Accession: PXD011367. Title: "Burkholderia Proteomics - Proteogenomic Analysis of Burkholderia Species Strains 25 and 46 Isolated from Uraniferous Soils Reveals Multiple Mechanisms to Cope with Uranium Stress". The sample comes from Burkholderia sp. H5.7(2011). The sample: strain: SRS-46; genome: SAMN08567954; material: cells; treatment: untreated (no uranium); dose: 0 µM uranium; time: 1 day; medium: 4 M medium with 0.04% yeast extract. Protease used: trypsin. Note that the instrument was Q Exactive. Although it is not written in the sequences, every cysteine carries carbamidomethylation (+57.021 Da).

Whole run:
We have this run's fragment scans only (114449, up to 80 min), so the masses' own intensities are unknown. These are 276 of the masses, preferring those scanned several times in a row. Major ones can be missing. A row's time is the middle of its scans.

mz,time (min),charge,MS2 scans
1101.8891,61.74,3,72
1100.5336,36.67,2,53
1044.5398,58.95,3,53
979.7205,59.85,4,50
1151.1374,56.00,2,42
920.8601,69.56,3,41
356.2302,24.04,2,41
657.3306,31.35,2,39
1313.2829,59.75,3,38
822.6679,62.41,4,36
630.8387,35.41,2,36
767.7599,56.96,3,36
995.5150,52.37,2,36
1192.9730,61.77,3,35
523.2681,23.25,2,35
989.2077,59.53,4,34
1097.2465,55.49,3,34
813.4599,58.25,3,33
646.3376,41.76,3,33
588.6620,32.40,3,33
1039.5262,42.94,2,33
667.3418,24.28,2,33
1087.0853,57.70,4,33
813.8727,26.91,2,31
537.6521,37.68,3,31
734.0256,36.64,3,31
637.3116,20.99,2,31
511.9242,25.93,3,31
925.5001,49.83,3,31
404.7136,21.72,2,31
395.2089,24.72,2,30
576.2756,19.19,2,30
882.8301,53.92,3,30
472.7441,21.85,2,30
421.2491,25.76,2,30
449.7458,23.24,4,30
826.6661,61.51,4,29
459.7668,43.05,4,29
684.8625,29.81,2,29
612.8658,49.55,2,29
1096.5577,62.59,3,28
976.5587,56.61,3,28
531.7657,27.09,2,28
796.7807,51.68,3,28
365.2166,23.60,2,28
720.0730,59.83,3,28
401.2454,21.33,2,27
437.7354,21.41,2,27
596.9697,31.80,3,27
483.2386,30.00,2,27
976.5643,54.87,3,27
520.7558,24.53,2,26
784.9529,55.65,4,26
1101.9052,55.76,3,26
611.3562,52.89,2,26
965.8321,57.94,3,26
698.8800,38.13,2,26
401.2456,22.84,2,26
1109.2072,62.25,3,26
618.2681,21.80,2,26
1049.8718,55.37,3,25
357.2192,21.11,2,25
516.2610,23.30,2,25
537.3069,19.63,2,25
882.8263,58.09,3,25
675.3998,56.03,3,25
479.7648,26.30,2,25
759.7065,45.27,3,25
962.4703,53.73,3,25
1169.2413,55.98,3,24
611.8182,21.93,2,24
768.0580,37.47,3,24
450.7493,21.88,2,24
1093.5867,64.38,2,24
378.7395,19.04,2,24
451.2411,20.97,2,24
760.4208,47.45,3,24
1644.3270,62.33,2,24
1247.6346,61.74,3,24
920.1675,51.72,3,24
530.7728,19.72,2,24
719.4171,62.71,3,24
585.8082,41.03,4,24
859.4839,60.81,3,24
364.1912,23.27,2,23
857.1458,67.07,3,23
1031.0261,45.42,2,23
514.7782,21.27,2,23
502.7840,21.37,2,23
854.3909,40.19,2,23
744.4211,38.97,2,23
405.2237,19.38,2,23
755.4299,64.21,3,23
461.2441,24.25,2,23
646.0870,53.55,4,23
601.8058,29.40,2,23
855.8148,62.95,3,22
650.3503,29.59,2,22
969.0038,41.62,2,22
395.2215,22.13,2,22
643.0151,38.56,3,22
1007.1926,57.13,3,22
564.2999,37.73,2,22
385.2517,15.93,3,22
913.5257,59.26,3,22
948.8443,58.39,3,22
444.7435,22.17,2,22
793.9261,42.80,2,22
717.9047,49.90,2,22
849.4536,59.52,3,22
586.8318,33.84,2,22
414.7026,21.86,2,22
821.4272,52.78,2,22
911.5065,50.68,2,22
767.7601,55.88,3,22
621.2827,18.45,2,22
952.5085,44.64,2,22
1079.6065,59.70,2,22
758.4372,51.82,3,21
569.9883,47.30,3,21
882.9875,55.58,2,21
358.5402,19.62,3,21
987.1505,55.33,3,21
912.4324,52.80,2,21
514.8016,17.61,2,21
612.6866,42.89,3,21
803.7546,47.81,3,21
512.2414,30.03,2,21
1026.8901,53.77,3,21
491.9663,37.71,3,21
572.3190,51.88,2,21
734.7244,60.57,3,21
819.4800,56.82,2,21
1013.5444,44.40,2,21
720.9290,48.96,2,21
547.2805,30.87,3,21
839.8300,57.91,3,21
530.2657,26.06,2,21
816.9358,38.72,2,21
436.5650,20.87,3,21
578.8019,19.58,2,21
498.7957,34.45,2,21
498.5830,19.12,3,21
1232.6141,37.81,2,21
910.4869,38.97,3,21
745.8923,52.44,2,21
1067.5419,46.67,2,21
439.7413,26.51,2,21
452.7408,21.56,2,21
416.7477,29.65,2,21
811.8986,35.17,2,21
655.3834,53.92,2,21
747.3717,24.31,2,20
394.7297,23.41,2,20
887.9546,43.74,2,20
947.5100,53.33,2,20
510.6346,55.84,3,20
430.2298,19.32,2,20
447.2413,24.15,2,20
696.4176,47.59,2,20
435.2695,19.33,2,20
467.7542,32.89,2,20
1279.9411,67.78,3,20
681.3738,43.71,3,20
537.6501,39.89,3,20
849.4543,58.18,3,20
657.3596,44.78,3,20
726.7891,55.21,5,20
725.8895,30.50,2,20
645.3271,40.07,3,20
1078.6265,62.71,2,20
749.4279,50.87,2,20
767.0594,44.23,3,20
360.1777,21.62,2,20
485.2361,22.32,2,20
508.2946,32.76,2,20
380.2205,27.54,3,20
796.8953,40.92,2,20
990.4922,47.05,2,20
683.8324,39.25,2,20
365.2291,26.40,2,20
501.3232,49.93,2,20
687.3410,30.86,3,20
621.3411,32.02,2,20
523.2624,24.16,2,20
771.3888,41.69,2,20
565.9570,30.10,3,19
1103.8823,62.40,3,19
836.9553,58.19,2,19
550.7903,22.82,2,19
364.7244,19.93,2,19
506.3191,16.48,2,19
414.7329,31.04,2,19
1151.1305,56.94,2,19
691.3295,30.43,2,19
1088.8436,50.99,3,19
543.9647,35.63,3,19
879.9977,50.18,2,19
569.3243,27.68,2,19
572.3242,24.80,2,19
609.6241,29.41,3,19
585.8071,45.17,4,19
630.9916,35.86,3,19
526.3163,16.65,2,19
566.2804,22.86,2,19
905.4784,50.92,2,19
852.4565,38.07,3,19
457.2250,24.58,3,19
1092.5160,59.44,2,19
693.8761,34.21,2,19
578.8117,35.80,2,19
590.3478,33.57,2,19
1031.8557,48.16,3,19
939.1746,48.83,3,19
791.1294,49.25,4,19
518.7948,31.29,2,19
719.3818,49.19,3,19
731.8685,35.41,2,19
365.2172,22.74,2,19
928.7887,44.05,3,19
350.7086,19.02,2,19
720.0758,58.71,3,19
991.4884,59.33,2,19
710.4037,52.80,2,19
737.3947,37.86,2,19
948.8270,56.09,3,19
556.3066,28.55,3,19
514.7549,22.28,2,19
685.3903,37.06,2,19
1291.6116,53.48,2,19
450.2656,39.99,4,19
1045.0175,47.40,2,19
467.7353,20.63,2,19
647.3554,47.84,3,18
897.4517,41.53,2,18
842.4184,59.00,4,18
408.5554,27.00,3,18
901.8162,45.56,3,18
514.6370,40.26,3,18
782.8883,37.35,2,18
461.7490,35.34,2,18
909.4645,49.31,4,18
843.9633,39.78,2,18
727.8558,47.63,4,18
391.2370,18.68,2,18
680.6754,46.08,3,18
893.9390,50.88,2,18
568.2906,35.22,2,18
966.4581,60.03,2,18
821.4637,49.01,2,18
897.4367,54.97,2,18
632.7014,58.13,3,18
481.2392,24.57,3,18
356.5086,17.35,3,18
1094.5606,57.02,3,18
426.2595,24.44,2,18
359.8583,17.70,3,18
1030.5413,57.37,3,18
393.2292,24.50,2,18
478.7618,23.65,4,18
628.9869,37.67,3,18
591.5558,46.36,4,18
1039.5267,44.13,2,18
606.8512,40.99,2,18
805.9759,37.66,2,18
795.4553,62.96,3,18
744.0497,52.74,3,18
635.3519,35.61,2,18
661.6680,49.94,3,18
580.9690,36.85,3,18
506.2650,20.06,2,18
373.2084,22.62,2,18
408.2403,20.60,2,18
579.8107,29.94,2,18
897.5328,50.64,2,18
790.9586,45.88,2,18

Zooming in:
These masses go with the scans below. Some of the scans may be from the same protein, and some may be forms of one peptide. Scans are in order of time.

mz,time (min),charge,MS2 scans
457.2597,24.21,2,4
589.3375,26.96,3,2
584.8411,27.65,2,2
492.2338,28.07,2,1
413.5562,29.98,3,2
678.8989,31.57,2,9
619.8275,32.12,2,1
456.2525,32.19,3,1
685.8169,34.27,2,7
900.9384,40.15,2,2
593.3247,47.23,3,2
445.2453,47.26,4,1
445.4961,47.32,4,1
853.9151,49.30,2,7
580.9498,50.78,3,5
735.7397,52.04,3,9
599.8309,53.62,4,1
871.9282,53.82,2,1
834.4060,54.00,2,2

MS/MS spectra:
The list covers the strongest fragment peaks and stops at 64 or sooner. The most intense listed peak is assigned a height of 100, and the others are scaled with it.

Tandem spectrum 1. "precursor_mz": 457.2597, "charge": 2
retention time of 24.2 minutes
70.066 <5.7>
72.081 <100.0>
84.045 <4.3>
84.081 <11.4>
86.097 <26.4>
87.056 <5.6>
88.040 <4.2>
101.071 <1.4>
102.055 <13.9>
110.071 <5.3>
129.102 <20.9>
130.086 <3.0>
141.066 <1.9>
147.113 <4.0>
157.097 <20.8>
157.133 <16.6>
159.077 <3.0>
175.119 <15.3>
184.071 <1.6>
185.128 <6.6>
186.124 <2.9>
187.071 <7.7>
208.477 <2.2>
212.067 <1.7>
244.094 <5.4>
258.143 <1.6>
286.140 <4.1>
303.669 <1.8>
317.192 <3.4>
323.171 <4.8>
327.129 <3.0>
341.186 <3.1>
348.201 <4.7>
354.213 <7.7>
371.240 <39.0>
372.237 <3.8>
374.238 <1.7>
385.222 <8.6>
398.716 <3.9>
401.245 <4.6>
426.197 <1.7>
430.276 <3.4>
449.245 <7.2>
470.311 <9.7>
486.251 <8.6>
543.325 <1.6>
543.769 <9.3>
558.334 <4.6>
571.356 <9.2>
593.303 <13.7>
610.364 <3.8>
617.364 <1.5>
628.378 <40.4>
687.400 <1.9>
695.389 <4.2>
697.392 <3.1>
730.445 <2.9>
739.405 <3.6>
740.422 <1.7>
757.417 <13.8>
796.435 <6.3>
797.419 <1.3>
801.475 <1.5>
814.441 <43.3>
Rank 1: VGEGTVPVR
ID confidence: very high
Protein: a variant or close relative of Phosphoenolpyruvate carboxylase (ppc, A0AAW3MUV0, Burkholderia ubonensis)
Annotation: 72.081 = immonium V, 814.441 = y(8), 628.378 = y(6), 371.240 = y(3), 129.102 = a(2), 157.097 = b(2), 175.119 = y(1), 102.055 = immonium E, 757.417 = y(7), 470.311 = y(4), 571.356 = y(5), 187.071 = int(GE), 354.213 = y(3)-NH3, 796.435 = y(8)-H2O, 70.066 = immonium P, 244.094 = int(GEG), 84.045 = immonium E-H2O, 286.140 = b(3), 398.716 = y(8)-H2O^2, 610.364 = y(6)-H2O, 739.405 = b(8), 159.077 = int(GT), 141.066 = int(GT-H2O), 426.197 = b(5)-H2O, 258.143 = a(3), 797.419 = y(8)-NH3

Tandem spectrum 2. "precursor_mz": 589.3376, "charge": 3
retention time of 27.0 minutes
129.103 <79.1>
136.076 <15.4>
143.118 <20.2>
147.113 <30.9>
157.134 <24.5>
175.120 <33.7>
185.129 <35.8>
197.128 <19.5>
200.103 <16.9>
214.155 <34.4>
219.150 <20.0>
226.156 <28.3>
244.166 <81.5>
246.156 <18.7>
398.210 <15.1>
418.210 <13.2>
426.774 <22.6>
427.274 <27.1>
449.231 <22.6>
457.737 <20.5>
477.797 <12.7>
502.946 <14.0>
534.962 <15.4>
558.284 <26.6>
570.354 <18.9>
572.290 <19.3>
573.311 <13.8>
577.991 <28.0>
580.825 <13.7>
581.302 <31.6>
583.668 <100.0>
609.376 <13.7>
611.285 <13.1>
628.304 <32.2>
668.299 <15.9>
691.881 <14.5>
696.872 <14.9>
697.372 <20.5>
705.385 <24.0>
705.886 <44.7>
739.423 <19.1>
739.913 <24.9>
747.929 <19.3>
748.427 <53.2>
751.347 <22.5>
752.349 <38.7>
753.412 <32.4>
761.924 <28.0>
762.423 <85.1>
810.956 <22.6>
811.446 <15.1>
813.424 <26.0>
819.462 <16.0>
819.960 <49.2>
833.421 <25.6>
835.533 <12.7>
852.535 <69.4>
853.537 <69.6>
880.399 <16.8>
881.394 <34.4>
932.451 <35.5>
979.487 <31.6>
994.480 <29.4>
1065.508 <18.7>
Rank 1: unknown

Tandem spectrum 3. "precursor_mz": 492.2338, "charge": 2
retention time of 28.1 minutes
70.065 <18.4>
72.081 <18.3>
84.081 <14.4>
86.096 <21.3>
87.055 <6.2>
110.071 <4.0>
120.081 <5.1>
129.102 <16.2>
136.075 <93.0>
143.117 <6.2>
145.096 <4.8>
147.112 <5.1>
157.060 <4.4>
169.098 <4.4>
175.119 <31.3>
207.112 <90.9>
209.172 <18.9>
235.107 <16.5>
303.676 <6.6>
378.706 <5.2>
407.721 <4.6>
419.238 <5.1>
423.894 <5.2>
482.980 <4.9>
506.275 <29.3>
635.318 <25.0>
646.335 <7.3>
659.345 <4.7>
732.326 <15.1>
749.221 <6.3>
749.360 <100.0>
Rank 1: AYNESMLR
ID confidence: very high
Protein: a variant or close relative of Phosphoenolpyruvate carboxylase (ppc, A0AAW3MUV0, Burkholderia ubonensis)
Annotation: 749.360 = y(6), 136.075 = immonium Y, 207.112 = a(2), 175.119 = y(1), 506.275 = y(4), 635.318 = y(5), 86.096 = immonium L/I, 235.107 = b(2), 87.055 = immonium N, 419.238 = y(3)

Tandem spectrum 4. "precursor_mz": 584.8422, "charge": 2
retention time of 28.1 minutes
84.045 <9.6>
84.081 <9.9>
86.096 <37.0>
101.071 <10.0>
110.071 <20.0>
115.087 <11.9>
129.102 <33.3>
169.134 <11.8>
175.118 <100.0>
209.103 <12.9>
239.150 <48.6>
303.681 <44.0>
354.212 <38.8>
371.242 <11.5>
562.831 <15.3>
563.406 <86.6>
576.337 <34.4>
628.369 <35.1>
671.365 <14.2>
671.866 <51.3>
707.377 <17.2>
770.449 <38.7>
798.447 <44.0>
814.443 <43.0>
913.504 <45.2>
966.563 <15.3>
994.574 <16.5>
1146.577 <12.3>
Relative to scan 1, this peptide measures about 255.17 Da heavier. Recurring here: scan 1's y(1), y(3), y(6) and y(8). Shifted by that mass: that scan's b(8) to 994.574 (b(10) here).
Rank 1: VRVGEGTVPVR
ID confidence: high
Protein: a variant or close relative of Phosphoenolpyruvate carboxylase (ppc, A0AAW3MUV0, Burkholderia ubonensis)
Annotation: 175.118 = y(1), 239.150 = b(2)-NH3, 913.504 = y(9), 798.447 = b(8), 814.443 = y(8), 354.212 = y(3)-NH3, 770.449 = a(8), 628.369 = y(6), 576.337 = prec-NH3^2, 994.574 = b(10), 371.242 = y(3), 84.045 = immonium E-H2O

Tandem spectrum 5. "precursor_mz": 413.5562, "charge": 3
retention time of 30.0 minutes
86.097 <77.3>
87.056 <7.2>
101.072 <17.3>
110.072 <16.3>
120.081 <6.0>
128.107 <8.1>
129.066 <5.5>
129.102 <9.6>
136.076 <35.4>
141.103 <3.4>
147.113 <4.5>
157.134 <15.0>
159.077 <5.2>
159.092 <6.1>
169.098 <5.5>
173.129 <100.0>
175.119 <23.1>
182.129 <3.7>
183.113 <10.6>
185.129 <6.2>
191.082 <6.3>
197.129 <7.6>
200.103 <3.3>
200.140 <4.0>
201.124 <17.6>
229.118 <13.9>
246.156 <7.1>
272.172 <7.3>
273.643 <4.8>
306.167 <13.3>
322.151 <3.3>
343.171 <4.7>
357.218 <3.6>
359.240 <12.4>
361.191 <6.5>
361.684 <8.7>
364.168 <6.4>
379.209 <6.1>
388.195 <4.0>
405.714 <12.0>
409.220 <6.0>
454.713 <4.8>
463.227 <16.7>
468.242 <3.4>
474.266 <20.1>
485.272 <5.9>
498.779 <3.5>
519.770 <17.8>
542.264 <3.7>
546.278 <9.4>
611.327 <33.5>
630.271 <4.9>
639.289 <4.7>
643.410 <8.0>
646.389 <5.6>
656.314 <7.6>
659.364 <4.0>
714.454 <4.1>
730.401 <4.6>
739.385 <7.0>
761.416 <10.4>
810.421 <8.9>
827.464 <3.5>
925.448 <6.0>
Rank 1: SILDAQHDIAR
ID confidence: very high
Protein: Phosphoenolpyruvate carboxylase (ppc, A0AAW3MUV0, Burkholderia ubonensis)
Annotation: 173.129 = a(2), 86.097 = immonium L/I, 611.327 = y(5), 175.119 = y(1), 474.266 = y(4), 519.770 = y(9)^2, 201.124 = b(2), 101.072 = immonium Q, 463.227 = y(8)^2, 110.072 = immonium H, 157.134 = int(IA-CO), 229.118 = int(LD), 306.167 = y(5)^2, 359.240 = y(3), 405.714 = y(7)^2, 183.113 = b(2)-H2O, 810.421 = y(7), 361.684 = y(6)-NH3^2, 246.156 = y(2), 739.385 = y(6), 361.191 = y(6)-H2O^2, 185.129 = int(IA), 925.448 = y(8), 454.713 = y(8)-NH3^2, 200.103 = int(AQ)

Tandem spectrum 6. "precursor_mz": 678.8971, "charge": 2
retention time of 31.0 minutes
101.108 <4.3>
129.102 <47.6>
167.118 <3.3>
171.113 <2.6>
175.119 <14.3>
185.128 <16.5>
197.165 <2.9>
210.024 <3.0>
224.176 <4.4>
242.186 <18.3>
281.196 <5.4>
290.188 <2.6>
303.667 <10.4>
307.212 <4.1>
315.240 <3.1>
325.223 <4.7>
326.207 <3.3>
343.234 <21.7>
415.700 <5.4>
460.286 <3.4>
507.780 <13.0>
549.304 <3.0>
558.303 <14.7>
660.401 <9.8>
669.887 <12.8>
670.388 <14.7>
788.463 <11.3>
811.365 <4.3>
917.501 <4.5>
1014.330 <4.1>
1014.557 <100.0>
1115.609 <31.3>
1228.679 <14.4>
Rank 1: KLTPEQTVSVVR
ID confidence: very high
Protein: Phosphoenolpyruvate carboxylase (ppc, A0AAW3MUV0, Burkholderia ubonensis)
Annotation: 1014.557 = y(9), 1115.609 = y(10), 343.234 = b(3), 242.186 = b(2), 670.388 = prec-NH3^2, 558.303 = y(10)^2, 1228.679 = y(11), 175.119 = y(1), 507.780 = y(9)^2, 669.887 = prec-H2O^2, 788.463 = y(7), 660.401 = y(6), 325.223 = b(3)-H2O, 917.501 = y(8), 224.176 = b(2)-H2O, 101.108 = a(1), 460.286 = y(4), 326.207 = b(3)-NH3, 315.240 = a(3), 549.304 = y(10)-H2O^2

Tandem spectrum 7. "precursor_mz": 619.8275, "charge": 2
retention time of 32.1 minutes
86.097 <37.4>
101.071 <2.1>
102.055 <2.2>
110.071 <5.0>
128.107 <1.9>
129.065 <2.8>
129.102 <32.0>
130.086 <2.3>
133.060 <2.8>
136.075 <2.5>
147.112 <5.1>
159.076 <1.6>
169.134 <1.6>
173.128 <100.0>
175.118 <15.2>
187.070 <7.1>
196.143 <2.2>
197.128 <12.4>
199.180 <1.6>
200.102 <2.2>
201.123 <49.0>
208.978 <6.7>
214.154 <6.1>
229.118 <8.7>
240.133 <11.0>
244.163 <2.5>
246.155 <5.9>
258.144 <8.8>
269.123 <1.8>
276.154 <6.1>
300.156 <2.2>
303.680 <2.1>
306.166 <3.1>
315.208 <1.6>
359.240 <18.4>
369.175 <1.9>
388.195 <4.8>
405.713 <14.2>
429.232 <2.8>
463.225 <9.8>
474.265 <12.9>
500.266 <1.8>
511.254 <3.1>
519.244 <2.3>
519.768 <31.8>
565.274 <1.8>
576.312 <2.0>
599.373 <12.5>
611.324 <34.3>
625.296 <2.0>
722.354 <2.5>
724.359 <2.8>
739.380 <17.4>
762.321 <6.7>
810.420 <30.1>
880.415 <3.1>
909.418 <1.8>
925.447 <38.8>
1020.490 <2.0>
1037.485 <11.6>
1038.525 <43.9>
Same neutral mass as scan 5, in a different charge state, but 2 min later. The peaks in common include that scan's y(5), y(5)^2, y(6), y(7), y(7)^2, y(8), y(8)^2 and y(9)^2.
Rank 1: SILDAQHDIAR
ID confidence: very high
Protein: Phosphoenolpyruvate carboxylase (ppc, A0AAW3MUV0, Burkholderia ubonensis)
Annotation: 173.128 = a(2), 201.123 = b(2), 1038.525 = y(9), 925.447 = y(8), 86.097 = immonium L/I, 611.324 = y(5), 519.768 = y(9)^2, 810.420 = y(7), 359.240 = y(3), 739.380 = y(6), 175.118 = y(1), 405.713 = y(7)^2, 474.265 = y(4), 463.225 = y(8)^2, 229.118 = int(LD), 187.070 = int(DA), 246.155 = y(2), 110.071 = immonium H, 306.166 = y(5)^2, 880.415 = b(8), 511.254 = y(9)-NH3^2, 429.232 = b(4), 722.354 = y(6)-NH3, 200.102 = int(AQ), 300.156 = int(LDA), 101.071 = immonium Q, 576.312 = y(10)^2, 500.266 = b(5), 159.076 = int(DA-CO)

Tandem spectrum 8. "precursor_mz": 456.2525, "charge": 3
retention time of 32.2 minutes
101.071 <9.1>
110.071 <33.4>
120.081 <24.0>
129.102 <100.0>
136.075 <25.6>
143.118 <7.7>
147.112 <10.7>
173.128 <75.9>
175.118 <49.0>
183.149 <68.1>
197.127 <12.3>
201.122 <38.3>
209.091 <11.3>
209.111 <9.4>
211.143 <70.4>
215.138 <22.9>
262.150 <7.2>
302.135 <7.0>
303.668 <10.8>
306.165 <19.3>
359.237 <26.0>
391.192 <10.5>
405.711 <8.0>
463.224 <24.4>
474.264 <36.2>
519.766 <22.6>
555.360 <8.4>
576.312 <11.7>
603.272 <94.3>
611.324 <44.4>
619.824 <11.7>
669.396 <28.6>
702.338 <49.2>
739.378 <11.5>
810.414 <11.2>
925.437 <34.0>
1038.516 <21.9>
Compared with scan 5, this peptide measures about 128.09 Da heavier. The peaks in common include that scan's y(5), y(5)^2, y(6), y(7), y(7)^2, y(8), y(8)^2 and y(9)^2.
Rank 1: KSILDAQHDIAR
ID confidence: very high
Protein: Phosphoenolpyruvate carboxylase (ppc, A0AAW3MUV0, Burkholderia ubonensis)
Annotation: 175.118 = y(1), 611.324 = y(5), 474.264 = y(4), 925.437 = y(8), 110.071 = immonium H, 359.237 = y(3), 463.224 = y(8)^2, 519.766 = y(9)^2, 1038.516 = y(9), 306.165 = y(5)^2, 576.312 = y(10)^2, 619.824 = y(11)^2, 739.378 = y(6), 810.414 = y(7), 101.071 = immonium Q, 405.711 = y(7)^2

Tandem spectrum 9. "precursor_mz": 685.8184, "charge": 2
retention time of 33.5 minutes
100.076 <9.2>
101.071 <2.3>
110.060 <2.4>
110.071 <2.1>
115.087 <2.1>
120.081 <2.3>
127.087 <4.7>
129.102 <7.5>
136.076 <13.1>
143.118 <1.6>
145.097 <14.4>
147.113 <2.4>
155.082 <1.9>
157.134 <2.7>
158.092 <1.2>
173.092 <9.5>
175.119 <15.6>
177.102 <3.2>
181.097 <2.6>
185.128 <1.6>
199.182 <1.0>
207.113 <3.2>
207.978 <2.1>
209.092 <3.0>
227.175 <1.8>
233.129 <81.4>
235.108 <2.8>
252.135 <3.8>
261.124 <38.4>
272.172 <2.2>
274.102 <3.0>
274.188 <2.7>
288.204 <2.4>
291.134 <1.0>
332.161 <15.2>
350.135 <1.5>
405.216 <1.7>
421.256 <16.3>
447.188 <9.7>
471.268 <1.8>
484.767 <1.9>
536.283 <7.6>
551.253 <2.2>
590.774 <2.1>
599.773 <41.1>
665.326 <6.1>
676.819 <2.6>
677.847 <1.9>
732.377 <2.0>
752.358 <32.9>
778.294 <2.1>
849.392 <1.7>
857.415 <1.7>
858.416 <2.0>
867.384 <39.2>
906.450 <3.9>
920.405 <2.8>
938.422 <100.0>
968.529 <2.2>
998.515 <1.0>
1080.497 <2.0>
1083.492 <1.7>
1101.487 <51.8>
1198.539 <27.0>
Rank 1: ATPYADSDEFVR
ID confidence: high
Protein: a variant or close relative of Phosphoenolpyruvate carboxylase (ppc, A0AAW3MUV0, Burkholderia ubonensis)
Annotation: 938.422 = y(8), 233.129 = int(PY-CO), 1101.487 = y(9), 599.773 = y(10)^2, 867.384 = y(7), 261.124 = int(PY), 752.358 = y(6), 1198.539 = y(10), 421.256 = y(3), 175.119 = y(1), 332.161 = int(PYA), 145.097 = a(2), 136.076 = immonium Y, 447.188 = int(PYAD), 173.092 = b(2), 665.326 = y(5), 252.135 = b(3)-H2O, 207.113 = int(YA-CO), 274.102 = int(ADS), 920.405 = y(8)-H2O, 235.108 = int(YA), 274.188 = y(2), 120.081 = immonium F, 155.082 = b(2)-H2O, 350.135 = int(YAD), 158.092 = y(1)-NH3

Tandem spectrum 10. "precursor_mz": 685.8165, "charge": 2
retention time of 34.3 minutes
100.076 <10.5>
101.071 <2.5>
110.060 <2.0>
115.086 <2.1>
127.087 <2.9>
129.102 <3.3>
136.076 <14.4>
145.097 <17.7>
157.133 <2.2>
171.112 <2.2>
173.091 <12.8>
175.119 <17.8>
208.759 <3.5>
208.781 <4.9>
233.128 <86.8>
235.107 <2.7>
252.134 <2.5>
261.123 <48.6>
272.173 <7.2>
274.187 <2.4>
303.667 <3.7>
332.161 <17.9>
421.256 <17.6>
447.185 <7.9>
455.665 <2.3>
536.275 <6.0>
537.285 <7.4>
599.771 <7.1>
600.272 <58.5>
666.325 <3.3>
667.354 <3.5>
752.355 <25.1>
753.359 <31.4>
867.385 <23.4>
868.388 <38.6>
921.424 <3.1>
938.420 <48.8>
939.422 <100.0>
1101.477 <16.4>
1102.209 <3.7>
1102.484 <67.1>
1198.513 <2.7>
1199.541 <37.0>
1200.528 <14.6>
Same precursor as scan 9. Recurring here: that scan's y(1), y(2), y(3), y(6), y(7), y(8), y(9) and y(10)^2.
Rank 1: ATPYADSDEFVR
ID confidence: very high
Protein: a variant or close relative of Phosphoenolpyruvate carboxylase (ppc, A0AAW3MUV0, Burkholderia ubonensis)
Annotation: 938.420 = y(8), 752.355 = y(6), 867.385 = y(7), 332.161 = int(PYA), 175.119 = y(1), 145.097 = a(2), 421.256 = y(3), 1101.477 = y(9), 136.076 = immonium Y, 173.091 = b(2), 447.185 = int(PYAD), 599.771 = y(10)^2, 252.134 = b(3)-H2O, 274.187 = y(2)

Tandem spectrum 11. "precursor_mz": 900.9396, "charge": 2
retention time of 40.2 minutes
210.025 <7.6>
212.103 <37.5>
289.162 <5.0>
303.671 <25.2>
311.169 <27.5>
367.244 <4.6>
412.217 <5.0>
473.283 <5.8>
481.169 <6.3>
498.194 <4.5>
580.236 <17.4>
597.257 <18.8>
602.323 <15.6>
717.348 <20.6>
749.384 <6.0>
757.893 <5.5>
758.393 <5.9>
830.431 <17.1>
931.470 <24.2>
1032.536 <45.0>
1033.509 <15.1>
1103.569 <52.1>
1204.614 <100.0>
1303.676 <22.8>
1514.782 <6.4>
Rank 1: unknown

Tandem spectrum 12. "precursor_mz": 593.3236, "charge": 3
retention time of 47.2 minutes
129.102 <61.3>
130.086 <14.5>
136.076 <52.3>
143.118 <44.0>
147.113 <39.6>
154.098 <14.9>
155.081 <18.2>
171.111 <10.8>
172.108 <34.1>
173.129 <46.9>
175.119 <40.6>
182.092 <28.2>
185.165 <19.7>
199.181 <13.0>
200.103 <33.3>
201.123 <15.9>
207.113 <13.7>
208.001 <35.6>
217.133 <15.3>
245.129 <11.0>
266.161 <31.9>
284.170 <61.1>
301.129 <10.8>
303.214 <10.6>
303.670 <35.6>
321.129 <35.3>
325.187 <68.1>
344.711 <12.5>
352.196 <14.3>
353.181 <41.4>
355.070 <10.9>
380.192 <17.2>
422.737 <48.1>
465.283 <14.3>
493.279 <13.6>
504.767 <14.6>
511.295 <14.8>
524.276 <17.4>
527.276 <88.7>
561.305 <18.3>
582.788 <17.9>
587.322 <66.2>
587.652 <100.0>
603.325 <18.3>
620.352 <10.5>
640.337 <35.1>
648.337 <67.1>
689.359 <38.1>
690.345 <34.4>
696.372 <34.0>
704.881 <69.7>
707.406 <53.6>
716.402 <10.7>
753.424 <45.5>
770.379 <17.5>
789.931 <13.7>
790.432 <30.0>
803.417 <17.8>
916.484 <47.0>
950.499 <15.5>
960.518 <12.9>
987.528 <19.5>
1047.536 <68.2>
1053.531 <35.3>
Rank 1: QAAVILEHYLEQVHK
ID confidence: very high
Protein: a variant or close relative of Phosphoenolpyruvate carboxylase (ppc, A0AAW3MUV0, Burkholderia ubonensis)
Annotation: 587.652 = prec-NH3^3, 527.276 = y(8)^2, 704.881 = y(11)^2, 648.337 = y(10)^2, 587.322 = prec-H2O^3, 129.102 = y(1)-H2O, 284.170 = y(2), 707.406 = b(7)-H2O, 136.076 = immonium Y, 422.737 = b(8)-H2O^2, 916.484 = y(7), 753.424 = y(6), 143.118 = int(AV-CO), 353.181 = b(4)-NH3, 147.113 = y(1), 689.359 = b(12)-H2O^2, 1053.531 = y(8), 640.337 = y(5), 172.108 = a(2), 696.372 = y(11)-NH3^2, 200.103 = b(2), 266.161 = y(2)-H2O, 182.092 = b(2)-H2O, 561.305 = b(10)-NH3^2, 582.788 = y(9)-H2O^2, 380.192 = int(LEH), 511.295 = y(4), 504.767 = b(9)-NH3^2, 130.086 = y(1)-NH3, 352.196 = b(4)-H2O, 465.283 = b(5)-H2O, 789.931 = y(13)^2, 171.111 = int(AV), 301.129 = int(HY)

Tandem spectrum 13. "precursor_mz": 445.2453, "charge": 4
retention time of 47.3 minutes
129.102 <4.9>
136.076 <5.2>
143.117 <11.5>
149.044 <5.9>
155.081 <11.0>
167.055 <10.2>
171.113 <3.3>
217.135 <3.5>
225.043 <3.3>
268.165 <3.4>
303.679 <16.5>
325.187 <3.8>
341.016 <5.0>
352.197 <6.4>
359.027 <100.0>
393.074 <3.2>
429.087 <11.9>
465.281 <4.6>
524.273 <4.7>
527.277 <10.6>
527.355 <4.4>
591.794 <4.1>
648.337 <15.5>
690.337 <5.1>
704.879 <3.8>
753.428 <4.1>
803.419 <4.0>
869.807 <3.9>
Same neutral mass as scan 12, in a different charge state and at about the same time. Recurring here: scan 12's y(6), y(8)^2, y(10)^2 and y(11)^2.
Rank 1: QAAVILEHYLEQVHK
ID confidence: high
Protein: a variant or close relative of Phosphoenolpyruvate carboxylase (ppc, A0AAW3MUV0, Burkholderia ubonensis)
Annotation: 648.337 = y(10)^2, 527.277 = y(8)^2, 352.197 = b(4)-H2O, 136.076 = immonium Y, 129.102 = y(1)-H2O, 465.281 = b(5)-H2O, 591.794 = y(9)^2, 753.428 = y(6), 704.879 = y(11)^2

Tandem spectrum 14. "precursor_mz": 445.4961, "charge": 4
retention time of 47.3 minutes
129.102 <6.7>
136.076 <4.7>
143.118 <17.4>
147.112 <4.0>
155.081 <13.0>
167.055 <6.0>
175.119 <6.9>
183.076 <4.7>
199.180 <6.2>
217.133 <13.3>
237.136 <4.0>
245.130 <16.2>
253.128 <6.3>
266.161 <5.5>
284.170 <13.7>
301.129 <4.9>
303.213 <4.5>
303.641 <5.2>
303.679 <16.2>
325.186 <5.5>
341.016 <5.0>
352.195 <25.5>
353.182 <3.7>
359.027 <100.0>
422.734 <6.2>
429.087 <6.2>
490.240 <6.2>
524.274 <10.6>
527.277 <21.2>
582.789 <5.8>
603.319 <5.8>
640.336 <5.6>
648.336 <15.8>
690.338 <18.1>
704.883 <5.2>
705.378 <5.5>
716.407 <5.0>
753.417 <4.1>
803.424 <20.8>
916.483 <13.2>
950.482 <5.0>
Rank 1: QAAVILEHYLEQVHK as its M+1 isotope
ID confidence: very high
Protein: a variant or close relative of Phosphoenolpyruvate carboxylase (ppc, A0AAW3MUV0, Burkholderia ubonensis)
Annotation: 352.195 = b(4)-H2O, 527.277 = y(8)^2, 648.336 = y(10)^2, 284.170 = y(2), 916.483 = y(7), 129.102 = y(1)-H2O, 253.128 = b(3)-H2O, 422.734 = b(8)-H2O^2, 582.789 = y(9)-H2O^2, 640.336 = y(5), 705.378 = y(11)^2+i, 266.161 = y(2)-H2O, 704.883 = y(11)^2, 136.076 = immonium Y, 183.076 = b(2)-NH3, 753.417 = y(6), 147.112 = y(1), 353.182 = b(4)-NH3

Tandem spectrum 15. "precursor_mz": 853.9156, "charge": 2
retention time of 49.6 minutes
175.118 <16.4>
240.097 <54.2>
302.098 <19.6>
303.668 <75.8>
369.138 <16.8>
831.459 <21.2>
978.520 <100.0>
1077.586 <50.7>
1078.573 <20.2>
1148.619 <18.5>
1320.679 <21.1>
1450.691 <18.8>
Rank 1: EQEGDAVFDVVETIR
ID confidence: high
Protein: Phosphoenolpyruvate carboxylase (ppc, A0AAW3MUV0, Burkholderia ubonensis)
Annotation: 978.520 = y(8), 240.097 = b(2)-H2O, 1077.586 = y(9), 831.459 = y(7), 1320.679 = y(12), 302.098 = int(EGD), 1148.619 = y(10), 369.138 = b(3)-H2O, 175.118 = y(1)

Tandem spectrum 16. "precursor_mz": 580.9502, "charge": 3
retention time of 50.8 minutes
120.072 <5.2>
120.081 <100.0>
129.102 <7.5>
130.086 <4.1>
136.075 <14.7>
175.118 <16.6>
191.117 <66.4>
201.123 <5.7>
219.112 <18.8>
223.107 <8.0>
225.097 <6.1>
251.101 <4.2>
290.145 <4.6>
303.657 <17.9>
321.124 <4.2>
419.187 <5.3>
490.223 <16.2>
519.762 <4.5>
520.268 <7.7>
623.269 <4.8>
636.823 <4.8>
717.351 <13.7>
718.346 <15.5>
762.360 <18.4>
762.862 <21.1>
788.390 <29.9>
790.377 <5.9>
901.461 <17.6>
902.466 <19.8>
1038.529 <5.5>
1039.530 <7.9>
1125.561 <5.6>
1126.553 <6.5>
Rank 1: AFSYFSHLANIAEDR
ID confidence: very high
Protein: Phosphoenolpyruvate carboxylase (ppc, A0AAW3MUV0, Burkholderia ubonensis)
Annotation: 120.081 = immonium F, 191.117 = a(2), 788.390 = y(7), 219.112 = b(2), 175.118 = y(1), 490.223 = y(4), 718.346 = y(12)^2, 136.075 = immonium Y, 717.351 = y(6), 223.107 = int(SY-CO), 225.097 = int(SH), 1125.561 = y(10), 1038.529 = y(9), 419.187 = y(3), 636.823 = y(11)^2, 290.145 = y(2), 251.101 = int(SY)

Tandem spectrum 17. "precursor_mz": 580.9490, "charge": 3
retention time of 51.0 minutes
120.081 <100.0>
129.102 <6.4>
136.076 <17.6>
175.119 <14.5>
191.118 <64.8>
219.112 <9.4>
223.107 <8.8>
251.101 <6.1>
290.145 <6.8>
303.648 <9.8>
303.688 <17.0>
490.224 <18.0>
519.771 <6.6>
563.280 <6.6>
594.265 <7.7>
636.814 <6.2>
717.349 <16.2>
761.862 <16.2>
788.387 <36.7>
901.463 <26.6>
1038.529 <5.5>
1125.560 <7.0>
Same precursor as scan 16 and at about the same time. Shared peaks include that scan's y(1), y(2), y(4), y(6), y(7), y(9), y(10) and y(11)^2.
Rank 1: AFSYFSHLANIAEDR
ID confidence: very high
Protein: Phosphoenolpyruvate carboxylase (ppc, A0AAW3MUV0, Burkholderia ubonensis)
Annotation: 120.081 = immonium F, 191.118 = a(2), 788.387 = y(7), 901.463 = y(8), 490.224 = y(4), 136.076 = immonium Y, 717.349 = y(6), 761.862 = y(13)^2, 175.119 = y(1), 219.112 = b(2), 223.107 = int(SY-CO), 1125.560 = y(10), 290.145 = y(2), 519.771 = y(9)^2, 563.280 = y(10)^2, 636.814 = y(11)^2, 251.101 = int(SY), 1038.529 = y(9)

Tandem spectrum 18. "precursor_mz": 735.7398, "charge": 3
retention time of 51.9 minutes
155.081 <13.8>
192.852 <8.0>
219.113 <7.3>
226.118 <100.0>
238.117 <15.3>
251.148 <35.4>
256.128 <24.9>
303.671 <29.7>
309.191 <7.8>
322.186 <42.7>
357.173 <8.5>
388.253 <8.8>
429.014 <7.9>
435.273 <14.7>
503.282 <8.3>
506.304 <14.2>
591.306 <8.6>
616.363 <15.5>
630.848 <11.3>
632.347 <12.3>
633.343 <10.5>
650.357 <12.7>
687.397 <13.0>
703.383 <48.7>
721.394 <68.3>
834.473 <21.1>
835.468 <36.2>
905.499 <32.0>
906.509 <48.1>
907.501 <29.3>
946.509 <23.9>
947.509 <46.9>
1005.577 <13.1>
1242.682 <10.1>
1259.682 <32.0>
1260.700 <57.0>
Rank 1: IHALAGSAPQPGTVAFALDQLK
ID confidence: very high
Protein: Phosphoenolpyruvate carboxylase (ppc, A0AAW3MUV0, Burkholderia ubonensis)
Annotation: 226.118 = int(PQ), 721.394 = b(8), 703.383 = b(8)-H2O, 322.186 = b(3), 251.148 = b(2), 905.499 = y(8), 1259.682 = y(12), 256.128 = int(SAP), 946.509 = b(10), 834.473 = y(7), 616.363 = y(5), 238.117 = int(SAP-H2O), 435.273 = b(4), 506.304 = b(5), 155.081 = int(PG), 687.397 = y(6), 650.357 = b(7), 632.347 = b(7)-H2O, 1242.682 = y(12)-NH3, 388.253 = y(3), 357.173 = int(LDQ), 503.282 = y(4), 219.113 = int(AF)

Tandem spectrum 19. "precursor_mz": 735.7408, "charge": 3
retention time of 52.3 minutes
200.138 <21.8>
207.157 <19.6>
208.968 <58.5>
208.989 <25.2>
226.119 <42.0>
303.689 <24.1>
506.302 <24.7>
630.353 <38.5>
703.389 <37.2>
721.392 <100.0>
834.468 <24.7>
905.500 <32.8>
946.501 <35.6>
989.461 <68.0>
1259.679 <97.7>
The same precursor as scan 18 and at about the same time. Shared peaks include that scan's b(5), b(8), b(10), y(7), y(8) and y(12).
Rank 1: IHALAGSAPQPGTVAFALDQLK
ID confidence: low
Protein: Phosphoenolpyruvate carboxylase (ppc, A0AAW3MUV0, Burkholderia ubonensis), if the peptide is right
Annotation: 721.392 = b(8), 1259.679 = y(12), 630.353 = y(12)^2, 703.389 = b(8)-H2O, 946.501 = b(10), 905.500 = y(8), 834.468 = y(7), 506.302 = b(5)

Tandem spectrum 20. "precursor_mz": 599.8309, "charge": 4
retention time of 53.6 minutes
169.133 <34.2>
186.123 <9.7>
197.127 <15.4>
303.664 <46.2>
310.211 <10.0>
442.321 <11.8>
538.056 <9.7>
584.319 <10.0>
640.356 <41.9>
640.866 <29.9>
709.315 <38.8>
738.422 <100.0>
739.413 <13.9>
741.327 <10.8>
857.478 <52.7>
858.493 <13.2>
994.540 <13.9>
Rank 1: FFDDALIVPVLTAHPTEVQRK
ID confidence: high
Protein: Phosphoenolpyruvate carboxylase (ppc, A0AAW3MUV0, Burkholderia ubonensis)
Annotation: 738.422 = y(13)^2, 857.478 = y(7), 640.356 = y(11)^2, 709.315 = b(6), 169.133 = int(VP-CO), 197.127 = int(VP), 994.540 = y(8), 310.211 = int(IVP)

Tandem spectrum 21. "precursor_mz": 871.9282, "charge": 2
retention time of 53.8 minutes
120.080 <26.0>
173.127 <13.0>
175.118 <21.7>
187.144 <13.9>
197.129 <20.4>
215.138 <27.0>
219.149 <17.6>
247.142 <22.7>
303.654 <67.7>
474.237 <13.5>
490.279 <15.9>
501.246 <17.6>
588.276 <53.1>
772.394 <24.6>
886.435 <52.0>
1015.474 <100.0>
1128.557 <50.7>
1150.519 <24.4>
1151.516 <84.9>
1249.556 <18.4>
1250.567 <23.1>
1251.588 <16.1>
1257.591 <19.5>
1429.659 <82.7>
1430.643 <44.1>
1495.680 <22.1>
Rank 1: LTVGDEIENALSYYR
ID confidence: high
Protein: Phosphoenolpyruvate carboxylase (ppc, A0AAW3MUV0, Burkholderia ubonensis)
Annotation: 1015.474 = y(8), 1429.659 = y(12), 588.276 = y(4), 886.435 = y(7), 1128.557 = y(9), 215.138 = b(2), 772.394 = y(6), 175.118 = y(1), 197.129 = b(2)-H2O, 1257.591 = y(10), 501.246 = y(3), 187.144 = a(2)

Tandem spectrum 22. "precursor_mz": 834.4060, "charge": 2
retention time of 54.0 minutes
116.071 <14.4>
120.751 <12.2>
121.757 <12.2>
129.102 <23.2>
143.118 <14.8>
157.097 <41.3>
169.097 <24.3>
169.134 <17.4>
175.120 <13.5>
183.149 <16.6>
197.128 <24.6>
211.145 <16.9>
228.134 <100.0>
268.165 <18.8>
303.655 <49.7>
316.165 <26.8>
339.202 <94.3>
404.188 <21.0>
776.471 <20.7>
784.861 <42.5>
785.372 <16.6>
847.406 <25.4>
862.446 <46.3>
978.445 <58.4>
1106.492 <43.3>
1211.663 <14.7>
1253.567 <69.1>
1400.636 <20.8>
Rank 1: VPAFFQMGSWIGGDR
ID confidence: very high
Protein: Phosphoenolpyruvate carboxylase (ppc, A0AAW3MUV0, Burkholderia ubonensis)
Annotation: 228.134 = int(IGG), 1253.567 = y(11), 978.445 = y(9), 1106.492 = y(10), 784.861 = y(14)^2, 316.165 = int(PAF), 847.406 = y(8), 197.128 = b(2), 404.188 = y(4), 1400.636 = y(12), 268.165 = b(3), 169.134 = a(2), 175.120 = y(1)

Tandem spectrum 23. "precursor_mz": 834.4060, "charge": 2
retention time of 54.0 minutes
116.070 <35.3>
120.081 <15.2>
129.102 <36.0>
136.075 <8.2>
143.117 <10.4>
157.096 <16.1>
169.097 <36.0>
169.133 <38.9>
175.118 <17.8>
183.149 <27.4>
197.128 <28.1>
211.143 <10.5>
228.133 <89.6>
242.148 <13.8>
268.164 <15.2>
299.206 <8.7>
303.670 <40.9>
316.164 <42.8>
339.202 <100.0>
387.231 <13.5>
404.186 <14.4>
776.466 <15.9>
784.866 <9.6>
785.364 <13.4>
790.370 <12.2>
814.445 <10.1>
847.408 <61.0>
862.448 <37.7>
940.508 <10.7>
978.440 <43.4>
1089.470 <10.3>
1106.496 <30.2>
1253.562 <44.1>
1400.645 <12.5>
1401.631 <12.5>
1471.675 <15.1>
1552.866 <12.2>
The same precursor as scan 22 and at about the same time. The peaks in common include that scan's y(1), y(4), y(8), y(9), y(10), y(11), y(12) and y(14)^2.
Rank 1: VPAFFQMGSWIGGDR
ID confidence: very high
Protein: Phosphoenolpyruvate carboxylase (ppc, A0AAW3MUV0, Burkholderia ubonensis)
Annotation: 228.133 = int(IGG), 847.408 = y(8), 1253.562 = y(11), 978.440 = y(9), 316.164 = int(PAF), 169.133 = a(2), 1106.496 = y(10), 197.128 = b(2), 175.118 = y(1), 120.081 = immonium F, 268.164 = b(3), 1471.675 = y(13), 404.186 = y(4), 785.364 = y(14)^2+i, 1400.645 = y(12), 790.370 = y(7), 1089.470 = y(10)-NH3, 784.866 = y(14)^2

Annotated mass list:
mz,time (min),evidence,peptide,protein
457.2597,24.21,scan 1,VGEGTVPVR,a variant or close relative of ppc
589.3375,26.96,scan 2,unlabelled,-
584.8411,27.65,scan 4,VRVGEGTVPVR,a variant or close relative of ppc
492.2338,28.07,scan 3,AYNESMLR,a variant or close relative of ppc
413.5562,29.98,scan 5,SILDAQHDIAR,ppc
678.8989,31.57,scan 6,KLTPEQTVSVVR,ppc
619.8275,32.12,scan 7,SILDAQHDIAR,ppc
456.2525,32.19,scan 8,KSILDAQHDIAR,ppc
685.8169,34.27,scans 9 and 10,ATPYADSDEFVR,a variant or close relative of ppc
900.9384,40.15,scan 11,unlabelled,-
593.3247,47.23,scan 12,QAAVILEHYLEQVHK,a variant or close relative of ppc
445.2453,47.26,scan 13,QAAVILEHYLEQVHK,a variant or close relative of ppc
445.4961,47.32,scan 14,QAAVILEHYLEQVHK as its M+1 isotope,a variant or close relative of ppc
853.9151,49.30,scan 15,EQEGDAVFDVVETIR,ppc
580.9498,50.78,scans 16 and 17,AFSYFSHLANIAEDR,ppc
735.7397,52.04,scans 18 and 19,IHALAGSAPQPGTVAFALDQLK,ppc
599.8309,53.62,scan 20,FFDDALIVPVLTAHPTEVQRK,ppc
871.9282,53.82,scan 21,LTVGDEIENALSYYR,ppc
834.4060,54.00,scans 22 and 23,VPAFFQMGSWIGGDR,ppc

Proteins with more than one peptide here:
- Scans 1, 3, 4, 5, 6, 7, 8, 9, 10, 12, 13, 14, 15, 16, 17, 18, 20, 21, 22 and 23: 14 peptides of Phosphoenolpyruvate carboxylase (ppc, A0AAW3MUV0, Burkholderia ubonensis) or of its close relatives. Scan 19 may belong here too.